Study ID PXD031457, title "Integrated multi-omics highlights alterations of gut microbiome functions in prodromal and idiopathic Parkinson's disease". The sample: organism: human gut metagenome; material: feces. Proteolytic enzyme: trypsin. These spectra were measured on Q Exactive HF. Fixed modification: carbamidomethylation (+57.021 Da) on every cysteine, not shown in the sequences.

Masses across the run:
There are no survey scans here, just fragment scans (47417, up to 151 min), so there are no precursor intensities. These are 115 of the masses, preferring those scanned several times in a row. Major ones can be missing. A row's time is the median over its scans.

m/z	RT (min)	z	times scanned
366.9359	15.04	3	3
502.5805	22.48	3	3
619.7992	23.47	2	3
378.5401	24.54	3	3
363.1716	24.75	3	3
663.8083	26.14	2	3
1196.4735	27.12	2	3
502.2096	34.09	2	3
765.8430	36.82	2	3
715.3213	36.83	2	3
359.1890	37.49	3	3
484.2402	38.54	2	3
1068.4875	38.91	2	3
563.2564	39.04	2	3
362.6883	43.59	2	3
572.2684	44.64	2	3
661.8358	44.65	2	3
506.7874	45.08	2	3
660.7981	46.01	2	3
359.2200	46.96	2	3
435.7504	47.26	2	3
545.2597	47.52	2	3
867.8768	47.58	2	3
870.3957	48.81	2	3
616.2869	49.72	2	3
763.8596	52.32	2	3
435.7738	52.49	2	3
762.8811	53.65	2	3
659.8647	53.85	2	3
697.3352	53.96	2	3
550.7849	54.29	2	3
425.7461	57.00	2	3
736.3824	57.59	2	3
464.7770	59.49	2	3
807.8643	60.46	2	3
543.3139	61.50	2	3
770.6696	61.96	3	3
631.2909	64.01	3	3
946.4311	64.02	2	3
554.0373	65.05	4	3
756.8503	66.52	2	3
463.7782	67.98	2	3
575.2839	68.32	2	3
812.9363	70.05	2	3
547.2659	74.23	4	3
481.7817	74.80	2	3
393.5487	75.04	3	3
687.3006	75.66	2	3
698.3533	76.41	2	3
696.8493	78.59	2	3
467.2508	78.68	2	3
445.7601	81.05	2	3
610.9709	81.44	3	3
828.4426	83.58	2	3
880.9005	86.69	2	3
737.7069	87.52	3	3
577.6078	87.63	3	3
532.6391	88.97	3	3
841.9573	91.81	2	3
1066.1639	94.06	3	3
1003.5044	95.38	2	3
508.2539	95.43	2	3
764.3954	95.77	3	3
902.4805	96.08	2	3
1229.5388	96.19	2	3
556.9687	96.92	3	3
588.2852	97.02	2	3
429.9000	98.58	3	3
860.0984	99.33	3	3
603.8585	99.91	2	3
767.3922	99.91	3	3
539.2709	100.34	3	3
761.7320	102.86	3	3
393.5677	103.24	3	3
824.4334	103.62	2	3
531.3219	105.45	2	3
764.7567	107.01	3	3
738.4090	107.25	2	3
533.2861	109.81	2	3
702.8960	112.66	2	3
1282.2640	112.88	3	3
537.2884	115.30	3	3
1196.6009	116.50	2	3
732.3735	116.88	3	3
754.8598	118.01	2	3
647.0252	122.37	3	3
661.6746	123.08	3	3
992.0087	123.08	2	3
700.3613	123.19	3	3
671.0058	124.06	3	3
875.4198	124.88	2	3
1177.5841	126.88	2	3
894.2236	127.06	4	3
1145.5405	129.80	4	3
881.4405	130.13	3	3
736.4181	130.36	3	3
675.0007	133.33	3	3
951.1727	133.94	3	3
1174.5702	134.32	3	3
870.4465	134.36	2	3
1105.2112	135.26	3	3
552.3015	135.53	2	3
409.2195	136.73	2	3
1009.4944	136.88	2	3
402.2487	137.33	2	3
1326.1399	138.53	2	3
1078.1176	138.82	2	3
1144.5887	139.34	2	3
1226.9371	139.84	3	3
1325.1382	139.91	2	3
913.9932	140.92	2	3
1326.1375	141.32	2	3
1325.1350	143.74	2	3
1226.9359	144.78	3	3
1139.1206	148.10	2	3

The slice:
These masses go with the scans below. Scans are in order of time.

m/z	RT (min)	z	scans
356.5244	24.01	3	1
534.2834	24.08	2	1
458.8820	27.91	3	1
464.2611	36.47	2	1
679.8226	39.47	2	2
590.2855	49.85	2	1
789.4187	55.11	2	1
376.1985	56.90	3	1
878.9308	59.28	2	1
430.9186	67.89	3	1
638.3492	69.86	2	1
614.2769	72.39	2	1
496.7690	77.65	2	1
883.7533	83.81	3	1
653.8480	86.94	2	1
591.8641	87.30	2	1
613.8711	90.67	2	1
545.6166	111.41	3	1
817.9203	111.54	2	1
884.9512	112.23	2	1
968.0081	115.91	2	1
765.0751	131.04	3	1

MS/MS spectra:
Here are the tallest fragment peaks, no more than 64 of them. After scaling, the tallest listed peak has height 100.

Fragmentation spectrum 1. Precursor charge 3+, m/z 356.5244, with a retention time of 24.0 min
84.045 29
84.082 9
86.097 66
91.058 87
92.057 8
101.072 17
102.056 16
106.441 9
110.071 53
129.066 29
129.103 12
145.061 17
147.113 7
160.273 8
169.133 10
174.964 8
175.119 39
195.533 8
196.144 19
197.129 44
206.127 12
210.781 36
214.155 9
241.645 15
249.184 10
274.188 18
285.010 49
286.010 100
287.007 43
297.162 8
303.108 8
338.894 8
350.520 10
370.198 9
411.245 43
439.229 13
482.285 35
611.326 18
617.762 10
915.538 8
Candidates, best first:
* QISGAEAHVR 99%
Peak assignments: 84.045 imm(E-H2O) | 86.097 imm(L/I) | 101.072 a1 | 102.056 imm(E) | 110.071 imm(H) | 175.119 y1 | 206.127 y3++ | 214.155 a2 | 241.645 y4++ | 274.188 y2 | 297.162 y5-H2O++ | 350.520 precursor-H2O+++ | 370.198 y7++ | 411.245 y3 | 439.229 b5-H2O | 482.285 y4 | 611.326 y5

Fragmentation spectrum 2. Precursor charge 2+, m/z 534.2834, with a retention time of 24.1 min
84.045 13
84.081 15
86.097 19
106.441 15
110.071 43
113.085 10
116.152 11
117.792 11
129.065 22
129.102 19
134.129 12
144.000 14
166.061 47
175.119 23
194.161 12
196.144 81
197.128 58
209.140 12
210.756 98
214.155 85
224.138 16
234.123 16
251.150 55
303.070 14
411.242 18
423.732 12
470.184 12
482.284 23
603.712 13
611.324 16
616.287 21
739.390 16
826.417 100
Same neutral mass as scan 1, in a different charge state and at about the same time. Recurring here: scan 1's y1, y3, y4 and y5.
Candidates, best first:
* QISGAEAHVR 99%
Peak assignments: 84.045 imm(E-H2O) | 86.097 imm(L/I) | 110.071 imm(H) | 175.119 y1 | 214.155 a2 | 224.138 b2-H2O | 411.242 y3 | 482.284 y4 | 611.324 y5 | 739.390 y7 | 826.417 y8

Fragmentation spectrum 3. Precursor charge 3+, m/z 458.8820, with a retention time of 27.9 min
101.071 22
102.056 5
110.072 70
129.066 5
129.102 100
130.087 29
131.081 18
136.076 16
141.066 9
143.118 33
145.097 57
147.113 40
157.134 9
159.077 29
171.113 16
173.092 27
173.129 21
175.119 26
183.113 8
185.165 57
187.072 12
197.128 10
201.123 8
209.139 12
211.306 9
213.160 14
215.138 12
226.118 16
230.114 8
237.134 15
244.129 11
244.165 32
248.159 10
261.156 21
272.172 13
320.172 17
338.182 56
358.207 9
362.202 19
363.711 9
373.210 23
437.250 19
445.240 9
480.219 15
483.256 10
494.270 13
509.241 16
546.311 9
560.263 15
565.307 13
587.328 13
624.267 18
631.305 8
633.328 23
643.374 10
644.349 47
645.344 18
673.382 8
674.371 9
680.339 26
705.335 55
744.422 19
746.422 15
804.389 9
Candidates, best first:
* SLHVGADADM(ox)TNK 99%
Peak assignments: 110.072 imm(H) | 129.102 y1-H2O | 130.087 y1-NH3 | 131.081 y2++ | 147.113 y1 | 173.092 y3-NH3++ | 173.129 a2 | 183.113 b2-H2O | 201.123 b2 | 244.129 y2-NH3 | 261.156 y2 | 320.172 b3-H2O | 338.182 b3 | 362.202 y3 | 437.250 b4 | 445.240 y4-CH4SO | 494.270 b5 | 509.241 y4 | 560.263 y5-CH4SO | 565.307 b6 | 624.267 y5 | 631.305 y6-CH4SO | 680.339 b7

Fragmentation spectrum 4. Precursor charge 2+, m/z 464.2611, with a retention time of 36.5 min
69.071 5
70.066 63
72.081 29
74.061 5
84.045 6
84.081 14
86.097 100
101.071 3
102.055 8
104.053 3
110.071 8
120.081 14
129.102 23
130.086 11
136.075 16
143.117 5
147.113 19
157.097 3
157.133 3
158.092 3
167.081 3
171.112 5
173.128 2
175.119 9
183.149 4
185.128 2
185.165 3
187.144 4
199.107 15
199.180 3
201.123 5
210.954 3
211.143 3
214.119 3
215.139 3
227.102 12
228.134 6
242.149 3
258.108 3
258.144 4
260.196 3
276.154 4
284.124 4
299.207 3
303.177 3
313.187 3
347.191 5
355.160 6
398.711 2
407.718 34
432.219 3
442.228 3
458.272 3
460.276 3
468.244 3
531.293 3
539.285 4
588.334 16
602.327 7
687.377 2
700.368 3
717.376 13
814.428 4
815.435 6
Candidates, best first:
* IPEGALAEK 99%
Peak assignments: 70.066 imm(P) | 84.045 imm(E-H2O) | 84.081 imm(K-NH3) | 86.097 imm(L/I) | 102.055 imm(E) | 129.102 y1-H2O | 130.086 y1-NH3 | 147.113 y1 | 157.133 int AL-CO | 183.149 a2 | 185.128 int AL | 199.107 int PE-CO | 211.143 b2 | 227.102 int PE | 242.149 int GAL | 258.108 int EGA | 258.144 y2-H2O | 276.154 y2 | 284.124 int PEG | 313.187 int GALA | 347.191 y3 | 355.160 int PEGA | 398.711 y8-H2O++ | 407.718 y8++ | 460.276 y4 | 468.244 b5 | 539.285 int PEGALA | 588.334 y6 | 717.376 y7 | 814.428 y8

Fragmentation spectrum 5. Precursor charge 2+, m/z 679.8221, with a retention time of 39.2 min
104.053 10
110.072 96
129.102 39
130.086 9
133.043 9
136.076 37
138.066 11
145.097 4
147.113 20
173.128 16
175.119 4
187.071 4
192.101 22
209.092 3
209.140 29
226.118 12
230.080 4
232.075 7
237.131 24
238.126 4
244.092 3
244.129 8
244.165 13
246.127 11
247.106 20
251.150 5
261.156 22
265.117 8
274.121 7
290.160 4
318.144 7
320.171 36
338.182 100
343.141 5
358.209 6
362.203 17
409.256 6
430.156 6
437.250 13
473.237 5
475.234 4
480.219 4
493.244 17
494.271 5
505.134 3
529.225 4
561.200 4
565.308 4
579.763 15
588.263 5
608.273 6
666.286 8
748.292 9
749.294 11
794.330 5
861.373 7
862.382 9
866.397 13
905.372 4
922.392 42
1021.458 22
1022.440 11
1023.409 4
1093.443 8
Against scan 3, the neutral mass is about 15.99 Da lighter. Recurring here: scan 3's b3, b4, b5, b6, y1, y2 and y3. Moved by the same mass: scan 3's y4 to 493.244, y5 to 608.273.
Candidates, best first:
* SLHVGADADMTNK 99%
Peak assignments: 104.053 imm(M) | 110.072 imm(H) | 129.102 y1-H2O | 130.086 y1-NH3 | 147.113 y1 | 173.128 a2 | 187.071 int AD | 244.092 int GAD | 244.129 y2-NH3 | 251.150 int LH | 261.156 y2 | 320.171 b3-H2O | 338.182 b3 | 362.203 y3 | 409.256 a4 | 437.250 b4 | 475.234 y4-H2O | 493.244 y4 | 494.271 b5 | 565.308 b6 | 579.763 y11++ | 608.273 y5 | 794.330 y7 | 866.397 b9 | 905.372 y9-NH3 | 922.392 y9 | 1021.458 y10

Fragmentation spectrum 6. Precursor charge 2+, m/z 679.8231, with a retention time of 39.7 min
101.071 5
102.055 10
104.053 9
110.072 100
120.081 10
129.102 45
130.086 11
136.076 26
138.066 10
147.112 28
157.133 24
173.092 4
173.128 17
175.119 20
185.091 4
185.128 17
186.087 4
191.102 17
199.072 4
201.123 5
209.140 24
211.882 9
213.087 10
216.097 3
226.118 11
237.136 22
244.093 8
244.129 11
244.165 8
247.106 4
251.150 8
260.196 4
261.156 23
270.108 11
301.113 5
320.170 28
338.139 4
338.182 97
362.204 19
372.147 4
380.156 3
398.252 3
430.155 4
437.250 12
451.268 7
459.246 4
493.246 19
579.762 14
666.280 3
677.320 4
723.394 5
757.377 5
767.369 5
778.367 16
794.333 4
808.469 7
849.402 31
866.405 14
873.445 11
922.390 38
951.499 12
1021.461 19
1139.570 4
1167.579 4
Same precursor as scan 5. Recurring here: that scan's y1, y2, y3, y4, y7, y9, y10 and y11++.
Candidates, best first:
* SLHVGADADMTNK 99%
Peak assignments: 104.053 imm(M) | 110.072 imm(H) | 129.102 y1-H2O | 130.086 y1-NH3 | 147.112 y1 | 173.128 a2 | 201.123 b2 | 209.140 int HV-CO | 216.097 int TN | 237.136 int HV | 244.093 int GAD | 244.129 y2-NH3 | 251.150 int LH | 261.156 y2 | 320.170 b3-H2O | 338.182 b3 | 362.204 y3 | 437.250 b4 | 493.246 y4 | 579.762 y11++ | 794.333 y7 | 866.405 b9 | 922.390 y9 | 1021.461 y10

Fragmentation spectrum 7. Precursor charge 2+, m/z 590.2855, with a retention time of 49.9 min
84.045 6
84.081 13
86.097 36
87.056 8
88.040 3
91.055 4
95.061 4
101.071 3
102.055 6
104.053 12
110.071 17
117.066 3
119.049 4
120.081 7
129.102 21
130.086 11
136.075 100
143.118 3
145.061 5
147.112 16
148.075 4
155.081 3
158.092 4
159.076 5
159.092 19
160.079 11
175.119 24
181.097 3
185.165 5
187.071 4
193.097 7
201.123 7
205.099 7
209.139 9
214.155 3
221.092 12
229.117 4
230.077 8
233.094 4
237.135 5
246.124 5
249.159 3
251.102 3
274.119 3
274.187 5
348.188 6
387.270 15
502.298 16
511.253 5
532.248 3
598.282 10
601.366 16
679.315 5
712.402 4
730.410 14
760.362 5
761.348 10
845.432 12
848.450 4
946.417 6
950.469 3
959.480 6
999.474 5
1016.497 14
Candidates, best first:
* YGNDEVDIVR 99%
Peak assignments: 84.045 imm(E-H2O) | 86.097 imm(L/I) | 87.056 imm(N) | 88.040 imm(D) | 102.055 imm(E) | 136.075 imm(Y) | 158.092 y1-NH3 | 175.119 y1 | 193.097 a2 | 201.123 int EV-CO | 221.092 b2 | 229.117 int EV | 230.077 int ND | 274.187 y2 | 387.270 y3 | 502.298 y4 | 601.366 y5 | 712.402 y6-H2O | 730.410 y6 | 845.432 y7 | 959.480 y8 | 999.474 y9-NH3 | 1016.497 y9

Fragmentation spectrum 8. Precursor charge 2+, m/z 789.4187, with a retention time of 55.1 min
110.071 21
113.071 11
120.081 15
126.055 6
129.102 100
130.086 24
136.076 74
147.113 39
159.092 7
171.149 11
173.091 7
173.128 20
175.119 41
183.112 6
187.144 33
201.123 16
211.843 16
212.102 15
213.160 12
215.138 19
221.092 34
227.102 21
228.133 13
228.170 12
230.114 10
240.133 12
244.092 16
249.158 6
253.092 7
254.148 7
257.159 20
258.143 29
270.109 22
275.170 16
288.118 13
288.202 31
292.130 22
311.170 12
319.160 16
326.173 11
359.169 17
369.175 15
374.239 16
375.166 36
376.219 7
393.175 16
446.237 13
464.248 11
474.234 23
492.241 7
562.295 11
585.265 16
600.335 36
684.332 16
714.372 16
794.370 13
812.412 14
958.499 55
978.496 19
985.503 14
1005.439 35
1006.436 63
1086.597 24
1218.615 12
Candidates, best first:
* YGATVKPFNPEVQK 99%
Peak assignments: 120.081 imm(F) | 129.102 y1-H2O | 130.086 y1-NH3 | 136.076 imm(Y) | 147.113 y1 | 212.102 int GAT-H2O | 221.092 b2 | 230.114 int GAT | 257.159 y2-H2O | 258.143 y2-NH3 | 275.170 y2 | 292.130 b3 | 326.173 int PEV | 359.169 int PFN | 374.239 y3 | 375.166 b4-H2O | 393.175 b4 | 464.248 a5 | 474.234 b5-H2O | 492.241 b5 | 585.265 int PFNPE | 600.335 y5 | 684.332 int PFNPEV | 714.372 y6 | 958.499 y8 | 978.496 b9 | 1086.597 y9

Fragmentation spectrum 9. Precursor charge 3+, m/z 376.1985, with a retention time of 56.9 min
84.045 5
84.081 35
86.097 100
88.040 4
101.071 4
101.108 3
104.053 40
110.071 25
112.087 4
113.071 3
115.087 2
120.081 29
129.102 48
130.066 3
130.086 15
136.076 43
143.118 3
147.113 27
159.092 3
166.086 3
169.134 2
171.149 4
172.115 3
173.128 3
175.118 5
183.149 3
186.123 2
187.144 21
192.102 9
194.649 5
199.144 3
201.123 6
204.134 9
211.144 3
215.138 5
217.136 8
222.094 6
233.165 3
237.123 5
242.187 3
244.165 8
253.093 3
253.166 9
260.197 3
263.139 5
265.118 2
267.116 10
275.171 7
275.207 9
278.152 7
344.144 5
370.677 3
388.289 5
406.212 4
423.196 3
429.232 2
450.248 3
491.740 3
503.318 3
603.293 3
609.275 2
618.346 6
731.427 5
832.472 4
Candidates, best first:
* MYTLDDIKK 98%
Peak assignments: 84.081 imm(K-NH3) | 86.097 imm(L/I) | 88.040 imm(D) | 101.108 imm(K) | 104.053 imm(M) | 129.102 y1-H2O | 130.086 y1-NH3 | 136.076 imm(Y) | 147.113 y1 | 187.144 int TL-CO | 194.649 y3++ | 215.138 int TL | 237.123 int YT-CO | 242.187 int IK | 265.118 int YT | 267.116 a2 | 275.207 y2 | 344.144 int LDD | 388.289 y3 | 503.318 y4 | 618.346 y5 | 731.427 y6 | 832.472 y7

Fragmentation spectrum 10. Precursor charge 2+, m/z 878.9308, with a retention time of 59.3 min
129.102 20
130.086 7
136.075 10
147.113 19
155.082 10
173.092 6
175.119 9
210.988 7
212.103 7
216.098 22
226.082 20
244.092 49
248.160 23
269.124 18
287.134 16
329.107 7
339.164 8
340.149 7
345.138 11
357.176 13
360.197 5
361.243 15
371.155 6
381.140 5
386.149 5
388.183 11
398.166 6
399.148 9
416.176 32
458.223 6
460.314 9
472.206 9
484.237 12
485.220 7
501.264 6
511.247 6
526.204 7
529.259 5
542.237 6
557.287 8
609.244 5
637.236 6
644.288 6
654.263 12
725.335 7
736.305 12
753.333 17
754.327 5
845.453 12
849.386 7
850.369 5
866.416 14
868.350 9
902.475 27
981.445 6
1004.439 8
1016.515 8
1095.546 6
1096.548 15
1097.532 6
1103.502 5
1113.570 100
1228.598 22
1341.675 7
Candidates, best first:
* ATNELDPNGPCQVITK 99%
Peak assignments: 129.102 y1-H2O | 130.086 y1-NH3 | 147.113 y1 | 155.082 b2-H2O | 173.092 b2 | 212.103 int PN | 216.098 int TN | 226.082 int NE-H2O | 244.092 int NE | 248.160 y2 | 269.124 b3-H2O | 287.134 b3 | 339.164 int NEL-H2O | 345.138 int TNE | 357.176 int NEL | 361.243 y3 | 386.149 int PCQ | 388.183 a4 | 398.166 b4-H2O | 399.148 b4-NH3 | 416.176 b4 | 458.223 int TNEL | 460.314 y4 | 472.206 int NELD | 485.220 int PCQV | 501.264 a5 | 511.247 b5-H2O | 526.204 int PNGPC | 529.259 b5 | 557.287 y10++ | 644.288 b6 | 654.263 int PNGPCQ | 845.453 y7 | 902.475 y8 | 1016.515 y9 | 1096.548 y10-NH3 | 1113.570 y10 | 1228.598 y11 | 1341.675 y12

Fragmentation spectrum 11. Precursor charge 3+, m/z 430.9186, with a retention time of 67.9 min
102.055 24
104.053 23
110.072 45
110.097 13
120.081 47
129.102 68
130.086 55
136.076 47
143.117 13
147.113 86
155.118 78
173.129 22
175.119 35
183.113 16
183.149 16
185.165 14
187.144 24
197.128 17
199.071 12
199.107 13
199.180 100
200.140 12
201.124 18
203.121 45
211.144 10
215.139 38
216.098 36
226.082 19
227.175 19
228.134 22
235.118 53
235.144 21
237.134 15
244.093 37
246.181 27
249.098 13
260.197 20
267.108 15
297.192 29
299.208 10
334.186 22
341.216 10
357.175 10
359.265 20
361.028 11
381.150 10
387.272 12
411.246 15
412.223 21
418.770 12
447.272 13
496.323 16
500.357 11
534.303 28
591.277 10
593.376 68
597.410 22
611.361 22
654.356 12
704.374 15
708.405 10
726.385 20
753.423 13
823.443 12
Candidates, best first:
* LINEIDPHVLK 99%
Peak assignments: 102.055 imm(E) | 110.072 imm(H) | 129.102 y1-H2O | 130.086 y1-NH3 | 147.113 y1 | 199.180 a2 | 227.175 b2 | 260.197 y2 | 297.192 y5++ | 334.186 int PHV | 341.216 b3 | 357.175 int INE | 359.265 y3 | 411.246 y7++ | 447.272 int PHVL | 496.323 y4 | 593.376 y5 | 708.405 y6

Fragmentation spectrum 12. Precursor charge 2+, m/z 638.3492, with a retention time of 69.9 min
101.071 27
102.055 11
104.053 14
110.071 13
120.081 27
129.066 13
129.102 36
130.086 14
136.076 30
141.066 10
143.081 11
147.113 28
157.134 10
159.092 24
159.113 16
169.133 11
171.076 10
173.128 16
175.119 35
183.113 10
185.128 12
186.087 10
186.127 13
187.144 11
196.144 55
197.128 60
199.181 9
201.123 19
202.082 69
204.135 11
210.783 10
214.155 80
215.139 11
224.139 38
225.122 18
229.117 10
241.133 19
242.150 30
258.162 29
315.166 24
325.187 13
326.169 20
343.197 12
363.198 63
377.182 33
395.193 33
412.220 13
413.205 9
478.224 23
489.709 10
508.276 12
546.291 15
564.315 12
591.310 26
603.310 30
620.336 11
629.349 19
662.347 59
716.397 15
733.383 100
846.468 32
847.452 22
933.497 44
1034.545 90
Candidates, best first:
* QVTTLAALDSTR 99%
Peak assignments: 101.071 a1 | 175.119 y1 | 363.198 y3 | 412.220 b4-H2O | 413.205 b4-NH3 | 478.224 y4 | 591.310 y5 | 629.349 precursor-H2O++ | 662.347 y6 | 733.383 y7 | 846.468 y8

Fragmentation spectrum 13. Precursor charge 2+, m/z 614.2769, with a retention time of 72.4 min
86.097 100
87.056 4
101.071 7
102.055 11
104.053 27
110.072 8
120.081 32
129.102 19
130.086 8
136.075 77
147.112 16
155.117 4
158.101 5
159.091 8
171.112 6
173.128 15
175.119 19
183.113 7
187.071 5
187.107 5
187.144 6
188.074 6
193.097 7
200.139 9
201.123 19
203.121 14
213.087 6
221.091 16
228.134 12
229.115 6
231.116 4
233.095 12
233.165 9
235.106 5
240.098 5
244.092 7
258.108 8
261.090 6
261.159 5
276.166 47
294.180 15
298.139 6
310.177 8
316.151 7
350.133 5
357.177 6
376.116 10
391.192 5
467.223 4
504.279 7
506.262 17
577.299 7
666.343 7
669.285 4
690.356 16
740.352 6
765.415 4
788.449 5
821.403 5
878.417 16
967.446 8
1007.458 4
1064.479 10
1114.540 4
Candidates, best first:
* YGEGMWLDTR 99%
Peak assignments: 86.097 imm(L/I) | 102.055 imm(E) | 104.053 imm(M) | 136.075 imm(Y) | 159.091 imm(W) | 175.119 y1 | 187.071 int GE | 193.097 a2 | 221.091 b2 | 244.092 int GEG | 276.166 y2 | 350.133 b3 | 391.192 y3 | 504.279 y4 | 690.356 y5 | 821.403 y6 | 878.417 y7 | 1007.458 y8 | 1064.479 y9

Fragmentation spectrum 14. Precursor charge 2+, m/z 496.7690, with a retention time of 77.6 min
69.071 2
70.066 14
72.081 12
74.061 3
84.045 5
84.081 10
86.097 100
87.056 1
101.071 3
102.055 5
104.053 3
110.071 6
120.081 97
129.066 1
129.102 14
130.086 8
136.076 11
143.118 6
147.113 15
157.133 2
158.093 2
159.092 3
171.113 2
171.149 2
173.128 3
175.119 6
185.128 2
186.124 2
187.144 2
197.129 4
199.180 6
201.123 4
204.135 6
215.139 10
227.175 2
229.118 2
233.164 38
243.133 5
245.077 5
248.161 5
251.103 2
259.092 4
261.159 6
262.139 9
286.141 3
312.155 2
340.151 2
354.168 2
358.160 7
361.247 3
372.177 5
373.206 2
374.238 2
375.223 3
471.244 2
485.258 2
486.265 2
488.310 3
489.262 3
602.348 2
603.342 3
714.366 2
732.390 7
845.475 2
Candidates, best first:
* FIEDLLDK 99%
Peak assignments: 84.045 imm(E-H2O) | 84.081 imm(K-NH3) | 86.097 imm(L/I) | 102.055 imm(E) | 120.081 imm(F) | 129.102 y1-H2O | 130.086 y1-NH3 | 147.113 y1 | 199.180 int LL-CO | 201.123 int DL-CO | 215.139 int IE-CO | 227.175 int LL | 229.118 int DL | 233.164 a2 | 243.133 int IE | 245.077 int ED | 261.159 b2 | 262.139 y2 | 340.151 int IED-H2O | 358.160 int IED | 375.223 y3 | 471.244 int IEDL | 488.310 y4 | 603.342 y5 | 714.366 y6-H2O | 732.390 y6 | 845.475 y7

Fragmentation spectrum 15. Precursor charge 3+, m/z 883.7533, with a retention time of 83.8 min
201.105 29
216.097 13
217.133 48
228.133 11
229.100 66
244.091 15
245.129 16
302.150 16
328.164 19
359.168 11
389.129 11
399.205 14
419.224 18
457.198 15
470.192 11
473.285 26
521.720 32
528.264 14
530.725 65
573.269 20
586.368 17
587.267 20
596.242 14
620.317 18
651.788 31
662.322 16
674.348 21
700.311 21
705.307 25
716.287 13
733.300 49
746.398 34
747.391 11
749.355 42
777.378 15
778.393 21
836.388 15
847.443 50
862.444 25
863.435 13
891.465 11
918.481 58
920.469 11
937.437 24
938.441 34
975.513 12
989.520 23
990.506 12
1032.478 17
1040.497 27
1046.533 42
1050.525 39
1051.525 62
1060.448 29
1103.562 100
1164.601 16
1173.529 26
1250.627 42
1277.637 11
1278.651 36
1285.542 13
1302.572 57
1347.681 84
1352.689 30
Candidates, best first:
* NETHNHPTEIEPFGGAATCLGGAIR 75%
* NETHNHPTEIEPFGGAATCIGGAIR 20%
I/L variants: identical fragment masses.
Peak assignments, assuming the first: 216.097 a2 | 217.133 int PF-CO | 228.133 int LGG | 244.091 b2 | 245.129 int PF | 302.150 int PFG | 359.168 int PFGG | 457.198 b8-H2O++ | 473.285 y5 | 521.720 b9-H2O++ | 530.725 b9++ | 586.368 y6 | 587.267 b10++ | 596.242 b5 | 651.788 b11++ | 674.348 y14++ | 700.311 b12++ | 705.307 a6 | 733.300 b6 | 746.398 y7 | 847.443 y8 | 918.481 y9 | 989.520 y10 | 1046.533 y11 | 1060.448 b9 | 1103.562 y12 | 1173.529 b10 | 1250.627 y13 | 1285.542 b11-NH3 | 1302.572 b11 | 1347.681 y14
Further peaks fit a co-eluting peptide: GTDDVNILTTDSNIMR, charge 2, m/z 882.92; its peaks: 389.129 b4 | 620.317 y5 | 836.388 y7 | 937.437 y8 | 1050.525 y9

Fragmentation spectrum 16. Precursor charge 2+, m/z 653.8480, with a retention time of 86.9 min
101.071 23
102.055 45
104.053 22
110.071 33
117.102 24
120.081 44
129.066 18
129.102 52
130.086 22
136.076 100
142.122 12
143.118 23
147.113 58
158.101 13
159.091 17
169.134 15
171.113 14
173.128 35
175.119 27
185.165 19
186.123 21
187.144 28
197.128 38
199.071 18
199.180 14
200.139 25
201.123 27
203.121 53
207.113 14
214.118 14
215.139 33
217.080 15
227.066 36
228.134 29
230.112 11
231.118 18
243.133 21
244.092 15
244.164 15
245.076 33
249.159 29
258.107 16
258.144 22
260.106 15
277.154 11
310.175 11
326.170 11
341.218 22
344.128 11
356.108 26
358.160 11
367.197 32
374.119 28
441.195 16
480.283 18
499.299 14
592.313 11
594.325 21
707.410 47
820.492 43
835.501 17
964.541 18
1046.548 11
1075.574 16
Candidates, best first:
* EDEIILNIGYK 99%
Peak assignments: 102.055 a1 | 129.102 y1-H2O | 130.086 y1-NH3 | 136.076 imm(Y) | 147.113 y1 | 217.080 a2 | 227.066 b2-H2O | 245.076 b2 | 310.175 y2 | 341.218 int ILN | 356.108 b3-H2O | 358.160 int DEI | 367.197 y3 | 374.119 b3 | 480.283 y4 | 594.325 y5 | 707.410 y6 | 820.492 y7

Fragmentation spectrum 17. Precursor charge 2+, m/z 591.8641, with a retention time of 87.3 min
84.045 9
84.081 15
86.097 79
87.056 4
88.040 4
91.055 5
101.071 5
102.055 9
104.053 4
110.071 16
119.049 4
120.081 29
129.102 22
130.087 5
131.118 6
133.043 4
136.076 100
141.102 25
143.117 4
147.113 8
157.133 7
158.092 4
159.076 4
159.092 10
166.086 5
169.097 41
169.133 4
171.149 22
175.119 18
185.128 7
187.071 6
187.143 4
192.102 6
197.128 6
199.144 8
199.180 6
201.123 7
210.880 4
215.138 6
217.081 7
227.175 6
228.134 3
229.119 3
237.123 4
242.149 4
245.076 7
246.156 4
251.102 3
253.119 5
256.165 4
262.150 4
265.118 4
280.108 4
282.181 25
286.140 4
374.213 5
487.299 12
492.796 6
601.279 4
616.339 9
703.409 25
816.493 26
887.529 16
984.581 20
Candidates, best first:
* VVPALISQLSR 90%
Peak assignments: 84.045 imm(Q-NH3) | 86.097 imm(L/I) | 101.071 imm(Q) | 158.092 y1-NH3 | 171.149 a2 | 175.119 y1 | 199.144 b2 | 262.150 y2 | 282.181 int PAL | 492.796 y9++ | 703.409 y6 | 816.493 y7 | 887.529 y8 | 984.581 y9

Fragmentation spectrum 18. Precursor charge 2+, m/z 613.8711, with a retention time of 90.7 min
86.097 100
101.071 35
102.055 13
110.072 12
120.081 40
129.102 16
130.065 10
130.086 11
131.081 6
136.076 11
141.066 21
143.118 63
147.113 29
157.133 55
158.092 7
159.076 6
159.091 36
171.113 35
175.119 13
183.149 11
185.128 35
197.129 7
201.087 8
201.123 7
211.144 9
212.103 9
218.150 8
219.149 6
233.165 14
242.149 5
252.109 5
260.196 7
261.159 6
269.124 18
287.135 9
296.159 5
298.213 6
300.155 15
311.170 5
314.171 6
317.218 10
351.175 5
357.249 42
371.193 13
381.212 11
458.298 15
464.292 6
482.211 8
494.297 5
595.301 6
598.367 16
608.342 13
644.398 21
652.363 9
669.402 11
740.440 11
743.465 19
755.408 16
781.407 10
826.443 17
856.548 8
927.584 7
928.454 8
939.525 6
Candidates, best first:
* GIEALVSVTPIK 99%
Peak assignments: 86.097 imm(L/I) | 102.055 imm(E) | 129.102 y1-H2O | 130.086 y1-NH3 | 143.118 a2 | 147.113 y1 | 171.113 b2 | 260.196 y2 | 296.159 int IEA-H2O | 300.155 b3 | 314.171 int IEA | 357.249 y3 | 371.193 b4 | 458.298 y4 | 464.292 y9++ | 644.398 y6 | 652.363 b7-H2O | 743.465 y7 | 856.548 y8 | 927.584 y9

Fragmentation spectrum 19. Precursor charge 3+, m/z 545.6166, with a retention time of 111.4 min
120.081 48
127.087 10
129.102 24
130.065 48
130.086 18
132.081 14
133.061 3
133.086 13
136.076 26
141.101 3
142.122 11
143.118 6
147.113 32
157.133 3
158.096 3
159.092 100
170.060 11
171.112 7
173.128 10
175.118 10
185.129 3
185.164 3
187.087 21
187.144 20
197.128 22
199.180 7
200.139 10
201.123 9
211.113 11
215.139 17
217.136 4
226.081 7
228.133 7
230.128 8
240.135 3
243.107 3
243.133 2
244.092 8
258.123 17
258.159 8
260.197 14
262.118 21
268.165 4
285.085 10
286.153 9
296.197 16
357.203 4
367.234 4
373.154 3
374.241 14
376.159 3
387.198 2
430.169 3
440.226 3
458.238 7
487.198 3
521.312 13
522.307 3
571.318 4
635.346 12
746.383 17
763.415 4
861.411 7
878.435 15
Candidates, best first:
* LTVWAWDQNFNIK 99%
Peak assignments: 120.081 imm(F) | 129.102 y1-H2O | 130.086 y1-NH3 | 147.113 y1 | 159.092 imm(W) | 173.128 int TV-CO | 187.144 a2 | 197.128 b2-H2O | 200.139 int NI-CO | 201.123 int TV | 215.139 b2 | 228.133 int NI | 230.128 int WA-CO | 243.107 int QN | 244.092 int DQ | 258.123 int WA | 258.159 int VW-CO | 260.197 y2 | 262.118 int NF | 286.153 int VW | 296.197 b3-H2O | 374.241 y3 | 376.159 int NFN | 430.169 int WDQ | 458.238 int TVWA | 521.312 y4 | 571.318 b5 | 635.346 y5 | 746.383 y6-NH3 | 763.415 y6 | 861.411 y7-NH3 | 878.435 y7

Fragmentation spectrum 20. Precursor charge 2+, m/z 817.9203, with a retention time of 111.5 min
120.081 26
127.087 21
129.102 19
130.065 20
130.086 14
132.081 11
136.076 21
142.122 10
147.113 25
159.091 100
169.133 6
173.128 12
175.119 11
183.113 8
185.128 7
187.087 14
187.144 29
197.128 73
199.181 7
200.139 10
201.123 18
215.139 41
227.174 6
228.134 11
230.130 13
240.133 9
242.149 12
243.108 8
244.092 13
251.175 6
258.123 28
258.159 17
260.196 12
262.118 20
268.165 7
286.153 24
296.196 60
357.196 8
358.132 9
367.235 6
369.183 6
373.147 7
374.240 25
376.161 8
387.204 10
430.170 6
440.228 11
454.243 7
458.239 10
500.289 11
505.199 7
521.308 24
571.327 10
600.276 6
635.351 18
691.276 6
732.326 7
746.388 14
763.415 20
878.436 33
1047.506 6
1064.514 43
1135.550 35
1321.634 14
The same neutral mass as scan 19, in a different charge state and at about the same time. The peaks in common include that scan's b5, y1, y2, y3, y4, y5, y6 and y7.
Candidates, best first:
* LTVWAWDQNFNIK 99%
Peak assignments: 120.081 imm(F) | 129.102 y1-H2O | 130.086 y1-NH3 | 147.113 y1 | 159.091 imm(W) | 173.128 int TV-CO | 183.113 int TV-H2O | 187.144 a2 | 197.128 b2-H2O | 200.139 int NI-CO | 201.123 int TV | 215.139 b2 | 228.134 int NI | 230.130 int WA-CO | 243.108 int QN | 244.092 int DQ | 258.123 int WA | 258.159 int VW-CO | 260.196 y2 | 262.118 int NF | 286.153 int VW | 296.196 b3-H2O | 374.240 y3 | 376.161 int NFN | 387.204 int TVW | 430.170 int WDQ | 458.239 int TVWA | 500.289 b4 | 521.308 y4 | 571.327 b5 | 635.351 y5 | 746.388 y6-NH3 | 763.415 y6 | 878.436 y7 | 1064.514 y8 | 1135.550 y9 | 1321.634 y10

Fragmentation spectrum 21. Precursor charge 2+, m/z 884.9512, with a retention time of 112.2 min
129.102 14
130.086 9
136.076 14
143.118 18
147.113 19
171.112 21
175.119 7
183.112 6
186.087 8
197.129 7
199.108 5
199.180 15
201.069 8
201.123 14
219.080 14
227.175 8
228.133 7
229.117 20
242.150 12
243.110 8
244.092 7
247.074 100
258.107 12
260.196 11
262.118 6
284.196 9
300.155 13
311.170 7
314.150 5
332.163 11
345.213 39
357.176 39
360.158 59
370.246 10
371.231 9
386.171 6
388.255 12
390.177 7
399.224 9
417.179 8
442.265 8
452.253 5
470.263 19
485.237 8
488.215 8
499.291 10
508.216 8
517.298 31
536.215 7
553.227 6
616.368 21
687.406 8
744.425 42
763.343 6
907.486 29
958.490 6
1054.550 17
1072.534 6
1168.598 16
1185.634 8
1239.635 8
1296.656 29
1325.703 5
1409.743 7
Candidates, best first:
* MDILGANFYGAVEQIK 99%
Peak assignments: 129.102 y1-H2O | 130.086 y1-NH3 | 136.076 imm(Y) | 143.118 int LG-CO | 147.113 y1 | 171.112 int LG | 186.087 int AN | 199.180 int IL-CO | 201.123 int DI-CO | 219.080 a2 | 227.175 int IL | 228.133 int GAV | 229.117 int DI | 242.150 int QI | 243.110 int GAN | 247.074 b2 | 258.107 int EQ | 260.196 y2 | 262.118 int NF | 284.196 int ILG | 300.155 int AVE | 332.163 a3 | 357.176 int VEQ | 360.158 b3 | 370.246 y3-H2O | 371.231 y3-NH3 | 388.255 y3 | 390.177 int GANF | 399.224 int DILG | 470.263 int VEQI | 499.291 y4-H2O | 517.298 y4 | 616.368 y5 | 687.406 y6 | 744.425 y7 | 907.486 y8 | 1054.550 y9 | 1168.598 y10 | 1239.635 y11 | 1296.656 y12 | 1409.743 y13

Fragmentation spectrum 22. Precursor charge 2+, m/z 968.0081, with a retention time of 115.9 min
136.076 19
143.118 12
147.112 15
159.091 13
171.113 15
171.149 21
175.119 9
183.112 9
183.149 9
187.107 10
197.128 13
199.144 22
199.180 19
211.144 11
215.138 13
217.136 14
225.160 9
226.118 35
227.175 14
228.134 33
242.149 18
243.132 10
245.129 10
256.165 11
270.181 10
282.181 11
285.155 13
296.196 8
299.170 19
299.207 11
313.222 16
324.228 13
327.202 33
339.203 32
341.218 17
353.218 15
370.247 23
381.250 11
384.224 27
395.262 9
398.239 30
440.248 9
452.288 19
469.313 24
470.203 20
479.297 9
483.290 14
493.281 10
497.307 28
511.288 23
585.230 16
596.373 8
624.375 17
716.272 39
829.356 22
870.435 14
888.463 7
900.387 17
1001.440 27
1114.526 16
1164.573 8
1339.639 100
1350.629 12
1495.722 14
Candidates, best first:
* VVAGIGVPQITAIMDCYK 99%
Peak assignments: 136.076 imm(Y) | 147.112 y1 | 171.149 a2 | 199.144 b2 | 228.134 int VAG | 242.149 int AGI | 270.181 b3 | 299.170 int AGIG | 299.207 a4 | 327.202 b4 | 339.203 int PQI | 341.218 int VAGI | 440.248 int PQIT | 469.313 a6 | 470.203 y3 | 479.297 b6-H2O | 497.307 b6 | 511.288 int PQITA | 585.230 y4 | 596.373 b7 | 716.272 y5 | 829.356 y6 | 900.387 y7 | 1001.440 y8 | 1114.526 y9 | 1339.639 y11 | 1495.722 y13

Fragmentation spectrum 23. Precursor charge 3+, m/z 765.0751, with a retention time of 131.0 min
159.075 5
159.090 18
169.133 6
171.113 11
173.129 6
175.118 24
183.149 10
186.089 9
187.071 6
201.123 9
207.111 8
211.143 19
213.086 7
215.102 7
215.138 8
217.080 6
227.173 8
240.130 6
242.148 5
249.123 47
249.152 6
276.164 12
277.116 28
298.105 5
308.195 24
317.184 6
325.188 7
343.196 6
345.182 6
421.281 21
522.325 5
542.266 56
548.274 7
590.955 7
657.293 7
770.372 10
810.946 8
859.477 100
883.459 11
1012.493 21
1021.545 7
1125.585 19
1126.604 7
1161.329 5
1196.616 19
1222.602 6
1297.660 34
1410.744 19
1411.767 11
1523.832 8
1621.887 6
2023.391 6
Candidates, best first:
* FEEGLPPILTALELLDHETR 99%
Peak assignments: 159.075 int EG-CO | 171.113 int GL | 175.118 y1 | 183.149 int LP-CO | 187.071 int EG | 211.143 int LP | 215.138 int LT | 227.173 int IL | 249.123 a2 | 276.164 y2 | 277.116 b2 | 308.195 int LPP | 421.281 int LPPI | 522.325 int PPILT | 542.266 y4 | 657.293 y5 | 770.372 b7 | 810.946 y14++ | 859.477 y15++ | 883.459 b8 | 1012.493 y8 | 1125.585 y9 | 1196.616 y10 | 1297.660 y11 | 1410.744 b13 | 1523.832 b14

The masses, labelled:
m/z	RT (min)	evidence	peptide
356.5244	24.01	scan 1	QISGAEAHVR
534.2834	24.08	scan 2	QISGAEAHVR
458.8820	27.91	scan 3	SLHVGADADM(ox)TNK
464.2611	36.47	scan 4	IPEGALAEK
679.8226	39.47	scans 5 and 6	SLHVGADADMTNK
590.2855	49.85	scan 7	YGNDEVDIVR
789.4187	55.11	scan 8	YGATVKPFNPEVQK
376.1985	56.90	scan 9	MYTLDDIKK
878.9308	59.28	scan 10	ATNELDPNGPCQVITK
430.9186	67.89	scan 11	LINEIDPHVLK
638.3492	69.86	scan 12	QVTTLAALDSTR
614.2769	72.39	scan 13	YGEGMWLDTR
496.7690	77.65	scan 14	FIEDLLDK
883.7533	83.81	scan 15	NETHNHPTEIEPFGGAATCLGGAIR (I or L uncertain)
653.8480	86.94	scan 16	EDEIILNIGYK
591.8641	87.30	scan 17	VVPALISQLSR
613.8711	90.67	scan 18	GIEALVSVTPIK
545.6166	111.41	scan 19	LTVWAWDQNFNIK
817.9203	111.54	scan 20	LTVWAWDQNFNIK
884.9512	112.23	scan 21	MDILGANFYGAVEQIK
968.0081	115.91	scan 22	VVAGIGVPQITAIMDCYK
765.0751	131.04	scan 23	FEEGLPPILTALELLDHETR